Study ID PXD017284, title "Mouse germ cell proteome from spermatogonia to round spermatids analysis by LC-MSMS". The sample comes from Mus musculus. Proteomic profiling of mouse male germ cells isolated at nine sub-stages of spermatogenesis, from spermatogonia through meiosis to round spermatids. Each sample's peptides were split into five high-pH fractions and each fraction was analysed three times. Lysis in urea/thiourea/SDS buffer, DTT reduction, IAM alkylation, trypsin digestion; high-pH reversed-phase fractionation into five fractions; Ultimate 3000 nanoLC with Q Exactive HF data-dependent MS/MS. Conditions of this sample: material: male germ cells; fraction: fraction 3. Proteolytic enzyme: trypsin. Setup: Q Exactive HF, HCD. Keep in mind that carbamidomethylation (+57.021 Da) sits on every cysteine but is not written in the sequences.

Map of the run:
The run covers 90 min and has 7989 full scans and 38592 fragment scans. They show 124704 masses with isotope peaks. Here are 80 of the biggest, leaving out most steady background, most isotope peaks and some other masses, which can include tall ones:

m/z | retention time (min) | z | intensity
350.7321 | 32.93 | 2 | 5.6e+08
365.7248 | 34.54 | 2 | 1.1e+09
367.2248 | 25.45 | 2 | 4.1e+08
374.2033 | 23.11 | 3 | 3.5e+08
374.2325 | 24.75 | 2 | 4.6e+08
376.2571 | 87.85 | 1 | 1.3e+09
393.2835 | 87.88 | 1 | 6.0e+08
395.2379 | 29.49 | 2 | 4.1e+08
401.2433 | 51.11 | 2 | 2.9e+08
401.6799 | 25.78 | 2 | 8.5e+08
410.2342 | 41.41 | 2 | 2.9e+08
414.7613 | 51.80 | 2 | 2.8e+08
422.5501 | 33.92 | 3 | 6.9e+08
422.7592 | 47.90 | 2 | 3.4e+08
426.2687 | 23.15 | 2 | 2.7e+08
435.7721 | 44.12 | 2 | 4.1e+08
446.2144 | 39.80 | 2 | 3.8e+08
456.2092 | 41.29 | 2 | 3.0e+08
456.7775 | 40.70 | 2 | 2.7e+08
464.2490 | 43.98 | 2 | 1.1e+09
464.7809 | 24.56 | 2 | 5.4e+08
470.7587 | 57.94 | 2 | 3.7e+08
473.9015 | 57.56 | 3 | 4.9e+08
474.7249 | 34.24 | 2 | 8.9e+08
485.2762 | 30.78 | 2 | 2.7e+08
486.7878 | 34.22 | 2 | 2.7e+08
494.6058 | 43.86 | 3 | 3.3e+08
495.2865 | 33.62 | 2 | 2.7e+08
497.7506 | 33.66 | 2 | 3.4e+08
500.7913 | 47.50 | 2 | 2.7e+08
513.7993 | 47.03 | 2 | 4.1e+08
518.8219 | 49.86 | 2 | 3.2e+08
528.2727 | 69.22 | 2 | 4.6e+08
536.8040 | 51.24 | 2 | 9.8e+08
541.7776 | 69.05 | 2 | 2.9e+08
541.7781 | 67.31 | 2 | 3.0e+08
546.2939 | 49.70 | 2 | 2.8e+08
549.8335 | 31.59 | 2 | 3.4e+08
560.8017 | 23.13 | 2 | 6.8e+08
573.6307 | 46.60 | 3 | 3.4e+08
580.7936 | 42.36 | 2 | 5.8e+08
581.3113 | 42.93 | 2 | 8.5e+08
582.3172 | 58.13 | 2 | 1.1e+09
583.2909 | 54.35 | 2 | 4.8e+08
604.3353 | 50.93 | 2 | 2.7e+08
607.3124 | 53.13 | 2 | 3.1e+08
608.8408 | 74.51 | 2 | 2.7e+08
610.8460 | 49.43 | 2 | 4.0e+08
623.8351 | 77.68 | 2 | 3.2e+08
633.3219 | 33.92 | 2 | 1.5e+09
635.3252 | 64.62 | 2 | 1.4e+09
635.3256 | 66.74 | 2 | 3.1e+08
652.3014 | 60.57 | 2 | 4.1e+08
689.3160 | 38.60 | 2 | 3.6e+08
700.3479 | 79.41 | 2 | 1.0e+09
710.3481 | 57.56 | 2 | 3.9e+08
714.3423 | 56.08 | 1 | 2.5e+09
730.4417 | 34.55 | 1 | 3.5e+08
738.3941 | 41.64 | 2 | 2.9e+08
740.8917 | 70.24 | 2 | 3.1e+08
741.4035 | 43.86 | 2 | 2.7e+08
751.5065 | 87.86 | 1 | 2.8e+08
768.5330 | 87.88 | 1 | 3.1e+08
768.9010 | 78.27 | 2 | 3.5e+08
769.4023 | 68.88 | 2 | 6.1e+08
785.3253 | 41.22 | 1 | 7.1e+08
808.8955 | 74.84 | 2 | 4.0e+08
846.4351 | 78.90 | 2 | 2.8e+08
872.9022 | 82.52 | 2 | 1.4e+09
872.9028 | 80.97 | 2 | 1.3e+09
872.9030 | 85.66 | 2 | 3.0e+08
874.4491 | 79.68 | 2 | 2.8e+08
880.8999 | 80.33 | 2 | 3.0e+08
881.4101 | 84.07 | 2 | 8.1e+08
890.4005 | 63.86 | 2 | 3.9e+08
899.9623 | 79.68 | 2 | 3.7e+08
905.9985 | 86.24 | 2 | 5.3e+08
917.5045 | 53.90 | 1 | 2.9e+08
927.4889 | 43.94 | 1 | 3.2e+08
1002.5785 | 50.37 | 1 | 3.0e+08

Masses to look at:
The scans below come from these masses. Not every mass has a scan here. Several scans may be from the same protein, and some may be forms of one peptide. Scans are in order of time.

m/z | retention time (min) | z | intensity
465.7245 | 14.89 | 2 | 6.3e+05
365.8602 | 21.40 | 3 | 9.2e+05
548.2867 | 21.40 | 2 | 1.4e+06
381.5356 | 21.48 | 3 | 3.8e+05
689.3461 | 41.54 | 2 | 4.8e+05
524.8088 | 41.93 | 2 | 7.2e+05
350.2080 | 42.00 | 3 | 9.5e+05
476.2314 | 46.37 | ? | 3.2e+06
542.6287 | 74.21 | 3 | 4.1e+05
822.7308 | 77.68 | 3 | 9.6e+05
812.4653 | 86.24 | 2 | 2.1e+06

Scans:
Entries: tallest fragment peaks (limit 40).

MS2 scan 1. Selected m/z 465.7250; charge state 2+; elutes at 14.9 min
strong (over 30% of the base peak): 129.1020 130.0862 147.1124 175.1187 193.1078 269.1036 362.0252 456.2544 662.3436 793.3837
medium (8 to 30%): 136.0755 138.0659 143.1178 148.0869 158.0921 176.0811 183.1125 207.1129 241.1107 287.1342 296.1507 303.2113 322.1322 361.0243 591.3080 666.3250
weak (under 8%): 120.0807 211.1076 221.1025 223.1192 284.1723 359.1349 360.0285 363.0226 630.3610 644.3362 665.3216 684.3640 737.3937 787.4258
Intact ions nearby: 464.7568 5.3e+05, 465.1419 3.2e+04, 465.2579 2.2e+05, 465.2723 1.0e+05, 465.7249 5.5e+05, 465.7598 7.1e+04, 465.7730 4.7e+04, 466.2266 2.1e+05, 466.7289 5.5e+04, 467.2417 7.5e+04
Matches:
1. HMASSIER (prob. 0.99)
Source protein: Heterogeneous nuclear ribonucleoprotein M (Hnrnpm, Q9D0E1)
Identified fragments: y1 175.12, y5 591.31, y6 662.34, y7 793.38, b2 269.10, y1-NH3 158.09, y2-NH3 287.13, y6-H2O 644.34, b3-H2O 322.13, a2 241.11

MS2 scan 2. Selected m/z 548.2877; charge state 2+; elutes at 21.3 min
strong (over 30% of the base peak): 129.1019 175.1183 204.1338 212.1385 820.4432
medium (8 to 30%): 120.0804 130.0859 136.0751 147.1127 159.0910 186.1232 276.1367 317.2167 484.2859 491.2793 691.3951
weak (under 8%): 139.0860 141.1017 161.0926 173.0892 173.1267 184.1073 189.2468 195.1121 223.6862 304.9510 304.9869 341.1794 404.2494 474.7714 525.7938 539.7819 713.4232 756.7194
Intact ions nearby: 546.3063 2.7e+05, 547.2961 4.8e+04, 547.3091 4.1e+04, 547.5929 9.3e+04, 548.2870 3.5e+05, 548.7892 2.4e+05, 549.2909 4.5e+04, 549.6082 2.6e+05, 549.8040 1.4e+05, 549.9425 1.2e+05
Matches:
1. M(ox)KESLSSIGK (prob. 0.99)
Source protein: Protein FAM136A (Fam136a, Q9CR98)
Identified fragments: y1 147.11, y2 204.13, y3 317.22, y4 404.25, y5 491.28, y7 691.40, y8 820.44, y9^2 474.77, b2 276.14, y1-H2O 129.10, y1-NH3 130.09, y2-H2O 186.12, b2-CH4SO 212.14, b3-CH4SO 341.18, p-NH3^2 539.78

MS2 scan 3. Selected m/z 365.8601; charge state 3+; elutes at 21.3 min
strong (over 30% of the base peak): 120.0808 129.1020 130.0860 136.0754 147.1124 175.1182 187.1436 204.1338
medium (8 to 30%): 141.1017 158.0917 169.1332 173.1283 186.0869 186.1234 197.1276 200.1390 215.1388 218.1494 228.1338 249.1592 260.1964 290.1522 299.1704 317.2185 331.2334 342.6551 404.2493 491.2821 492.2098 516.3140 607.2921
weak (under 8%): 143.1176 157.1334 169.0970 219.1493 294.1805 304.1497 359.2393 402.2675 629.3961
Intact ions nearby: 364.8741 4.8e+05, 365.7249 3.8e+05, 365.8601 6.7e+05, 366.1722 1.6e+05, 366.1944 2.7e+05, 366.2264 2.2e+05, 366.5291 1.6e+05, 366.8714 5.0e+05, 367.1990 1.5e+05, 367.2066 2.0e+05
The same neutral mass as scan 2, at another charge and at about the same time. Recurring here: scan 2's y1, y2, y3, y4 and y5.
Matches:
1. M(ox)KESLSSIGK (prob. 0.99)
Source protein: Protein FAM136A (Fam136a, Q9CR98)
Identified fragments: y1 147.11, y2 204.13, y3 317.22, y4 404.25, y5 491.28, b4 492.21, y1-H2O 129.10, y1-NH3 130.09, y2-H2O 186.12

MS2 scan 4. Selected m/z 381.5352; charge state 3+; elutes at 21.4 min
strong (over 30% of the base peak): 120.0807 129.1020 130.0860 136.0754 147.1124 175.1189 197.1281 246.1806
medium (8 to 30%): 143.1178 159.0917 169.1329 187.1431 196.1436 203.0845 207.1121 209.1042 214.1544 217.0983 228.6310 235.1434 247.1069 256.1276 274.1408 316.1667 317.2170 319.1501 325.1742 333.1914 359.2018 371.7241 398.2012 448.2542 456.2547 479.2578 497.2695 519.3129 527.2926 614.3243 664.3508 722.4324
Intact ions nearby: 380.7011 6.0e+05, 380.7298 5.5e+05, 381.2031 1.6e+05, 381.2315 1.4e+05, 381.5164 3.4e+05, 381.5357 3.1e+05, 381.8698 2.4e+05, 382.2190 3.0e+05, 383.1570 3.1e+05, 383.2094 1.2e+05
Matches:
1. HAQSGTIMAVK (prob. 0.99)
Source protein: Dual specificity mitogen-activated protein kinase kinase 3 (Map2k3, O09110)
Identified fragments: y1 147.11, y2 246.18, y3 317.22, y4 448.25, b2 209.10, y1-H2O 129.10, y1-NH3 130.09, b3-H2O 319.15, int(IMA) 316.17

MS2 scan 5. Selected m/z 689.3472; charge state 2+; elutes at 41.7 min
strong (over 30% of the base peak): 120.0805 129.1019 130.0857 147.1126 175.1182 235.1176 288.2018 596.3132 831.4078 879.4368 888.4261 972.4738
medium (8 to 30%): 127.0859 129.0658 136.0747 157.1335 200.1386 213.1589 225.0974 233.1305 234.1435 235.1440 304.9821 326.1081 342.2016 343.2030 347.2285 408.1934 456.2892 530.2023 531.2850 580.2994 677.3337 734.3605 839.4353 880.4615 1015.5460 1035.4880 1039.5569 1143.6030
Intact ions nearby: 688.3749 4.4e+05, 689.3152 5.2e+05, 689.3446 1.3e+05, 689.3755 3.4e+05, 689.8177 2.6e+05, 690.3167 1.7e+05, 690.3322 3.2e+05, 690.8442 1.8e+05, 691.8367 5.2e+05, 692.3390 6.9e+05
Matches:
1. AGEQLPWPAHGSK (prob. 0.90)
Source protein: Zinc finger protein castor homolog 1 (Casz1, Q9CWL2)
Identified fragments: y1 147.11, y2 234.14, b2 129.07, b8 879.44, y1-H2O 129.10, y1-NH3 130.09
Probable co-eluting peptide: GGGGNFGPGPGSNFR (2+), giving y1 175.12, y6 677.33, y7 734.36, y8 831.41, y9 888.43

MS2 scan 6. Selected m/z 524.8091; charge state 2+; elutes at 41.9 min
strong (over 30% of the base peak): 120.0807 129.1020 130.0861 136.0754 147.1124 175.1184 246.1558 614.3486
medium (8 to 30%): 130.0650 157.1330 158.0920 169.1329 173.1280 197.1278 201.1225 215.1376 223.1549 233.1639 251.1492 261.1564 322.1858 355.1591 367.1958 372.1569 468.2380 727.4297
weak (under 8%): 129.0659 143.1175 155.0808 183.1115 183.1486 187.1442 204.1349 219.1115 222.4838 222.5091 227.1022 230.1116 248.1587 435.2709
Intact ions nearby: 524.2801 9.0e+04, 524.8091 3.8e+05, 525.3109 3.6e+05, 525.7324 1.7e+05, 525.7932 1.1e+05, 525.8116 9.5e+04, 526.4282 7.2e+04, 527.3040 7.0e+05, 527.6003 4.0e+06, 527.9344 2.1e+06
Matches:
1. AIHLPEQLK (prob. 0.90)
Source protein: Testis-expressed protein 10 (Tex10, Q3URQ0)
Identified fragments: y1 147.11, y5 614.35, y6 727.43, b3 322.19, b4 435.27, y1-H2O 129.10, y1-NH3 130.09, a2 157.13, int(PEQ) 355.16

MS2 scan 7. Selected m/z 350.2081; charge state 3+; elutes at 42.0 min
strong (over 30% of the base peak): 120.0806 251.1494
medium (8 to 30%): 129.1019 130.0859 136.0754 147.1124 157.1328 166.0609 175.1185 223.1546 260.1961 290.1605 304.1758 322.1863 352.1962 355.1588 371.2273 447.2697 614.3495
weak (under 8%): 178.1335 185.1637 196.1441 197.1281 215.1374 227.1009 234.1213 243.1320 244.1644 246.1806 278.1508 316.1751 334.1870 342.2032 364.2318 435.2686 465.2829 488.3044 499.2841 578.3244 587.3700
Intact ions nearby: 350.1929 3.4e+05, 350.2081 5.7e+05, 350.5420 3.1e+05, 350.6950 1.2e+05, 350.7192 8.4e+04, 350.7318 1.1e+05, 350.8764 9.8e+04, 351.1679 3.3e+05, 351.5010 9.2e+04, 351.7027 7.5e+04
The same neutral mass as scan 6, in a different charge state and at about the same time. The peaks in common include that scan's b3, b4, y1 and y5.
Matches:
1. AIHLPEQLK (prob. 0.99)
Source protein: Testis-expressed protein 10 (Tex10, Q3URQ0)
Identified fragments: y1 147.11, y2 260.20, y5 614.35, b3 322.19, b4 435.27, y1-H2O 129.10, y1-NH3 130.09, y3-NH3 371.23, y4-H2O 499.28, b3-H2O 304.18, a2 157.13, int(PEQ) 355.16, int(IHL) 364.23

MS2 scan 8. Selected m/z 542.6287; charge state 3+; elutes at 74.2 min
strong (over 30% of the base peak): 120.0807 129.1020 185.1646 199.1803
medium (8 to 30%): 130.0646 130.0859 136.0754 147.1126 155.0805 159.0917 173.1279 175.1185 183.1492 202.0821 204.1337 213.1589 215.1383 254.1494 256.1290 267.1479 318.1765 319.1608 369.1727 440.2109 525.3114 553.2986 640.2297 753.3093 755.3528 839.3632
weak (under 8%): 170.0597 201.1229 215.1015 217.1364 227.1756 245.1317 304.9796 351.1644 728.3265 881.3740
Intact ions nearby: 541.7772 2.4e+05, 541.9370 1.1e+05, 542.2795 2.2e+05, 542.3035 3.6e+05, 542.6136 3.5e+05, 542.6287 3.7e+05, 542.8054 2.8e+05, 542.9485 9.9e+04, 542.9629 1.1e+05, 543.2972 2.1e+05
Matches:
1. LGKELESLDYLAFK (prob. 0.60)
Identified fragments: y1 147.11, y1-H2O 129.10, y1-NH3 130.09, F immonium 120.08, Y immonium 136.08

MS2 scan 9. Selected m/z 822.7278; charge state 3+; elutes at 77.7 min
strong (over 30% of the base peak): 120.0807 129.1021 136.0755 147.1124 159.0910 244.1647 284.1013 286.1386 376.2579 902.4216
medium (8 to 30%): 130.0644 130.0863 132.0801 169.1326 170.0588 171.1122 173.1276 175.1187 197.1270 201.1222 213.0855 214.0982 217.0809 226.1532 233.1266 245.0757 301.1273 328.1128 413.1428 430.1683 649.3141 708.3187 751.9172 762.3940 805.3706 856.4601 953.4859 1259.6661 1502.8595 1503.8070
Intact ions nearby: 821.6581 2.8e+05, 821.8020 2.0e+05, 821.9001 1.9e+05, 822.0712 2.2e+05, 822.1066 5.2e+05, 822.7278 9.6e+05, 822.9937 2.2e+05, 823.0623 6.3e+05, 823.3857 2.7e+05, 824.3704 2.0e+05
Matches:
1. WNEMGTDEPDLSLFRPVYAPK isolated at M+1 (prob. 0.90)
Source protein: TBC1 domain family, member 19 (Tbc1d19, Q8VDV7)
Identified fragments: y1 147.11, y2 244.16, y13^2 751.92, b2 301.13, b3 430.17, y1-H2O 129.10, y1-NH3 130.09, y2-H2O 226.15, b2-NH3 284.10, b3-NH3 413.14, int(PV-CO) 169.13, int(LS-CO) 173.13, int(PV) 197.13, int(LS) 201.12, int(PD) 213.09, int(TD) 217.08, int(DE) 245.08, F immonium 120.08, Y immonium 136.08, W immonium 159.09

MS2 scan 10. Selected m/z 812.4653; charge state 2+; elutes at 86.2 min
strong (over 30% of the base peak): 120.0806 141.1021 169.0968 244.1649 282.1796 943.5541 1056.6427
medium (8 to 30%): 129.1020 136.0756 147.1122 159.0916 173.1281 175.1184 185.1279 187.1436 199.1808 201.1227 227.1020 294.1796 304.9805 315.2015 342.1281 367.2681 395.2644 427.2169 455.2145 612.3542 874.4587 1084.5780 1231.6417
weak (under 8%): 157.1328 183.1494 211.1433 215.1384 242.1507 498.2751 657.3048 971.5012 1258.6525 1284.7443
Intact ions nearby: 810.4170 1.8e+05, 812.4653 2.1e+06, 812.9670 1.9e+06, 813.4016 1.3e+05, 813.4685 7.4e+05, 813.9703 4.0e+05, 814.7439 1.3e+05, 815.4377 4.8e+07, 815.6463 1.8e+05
Matches:
1. IPEDILGEIAVSIVR (prob. 0.90)
Source protein: Dual specificity mitogen-activated protein kinase kinase 3 (Map2k3, O09110)
Identified fragments: y1 175.12, y9 943.55, y10 1056.64, y12 1284.74, b2 211.14, b4 455.21, a2 183.15, a4 427.22

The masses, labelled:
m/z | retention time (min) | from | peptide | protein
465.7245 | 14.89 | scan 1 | HMASSIER | Hnrnpm
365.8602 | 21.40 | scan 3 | M(ox)KESLSSIGK | Fam136a
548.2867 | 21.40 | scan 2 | M(ox)KESLSSIGK | Fam136a
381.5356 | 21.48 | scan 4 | HAQSGTIMAVK | Map2k3
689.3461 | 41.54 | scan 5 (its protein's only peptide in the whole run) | AGEQLPWPAHGSK | Casz1 (rests on one peptide)
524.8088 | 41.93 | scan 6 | AIHLPEQLK | Tex10
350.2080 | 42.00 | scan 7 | AIHLPEQLK | Tex10
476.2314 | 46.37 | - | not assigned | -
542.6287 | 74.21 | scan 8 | LGKELESLDYLAFK (uncertain) | -
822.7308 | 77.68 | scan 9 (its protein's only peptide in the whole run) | WNEMGTDEPDLSLFRPVYAPK isolated at M+1 | Tbc1d19 (rests on one peptide)
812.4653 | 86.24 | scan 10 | IPEDILGEIAVSIVR | Map2k3

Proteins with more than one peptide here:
- Scans 4 and 10: 2 peptides of Dual specificity mitogen-activated protein kinase kinase 3 (Map2k3, O09110). These scans cover residues 83-93 and 161-175 of its 347 residues.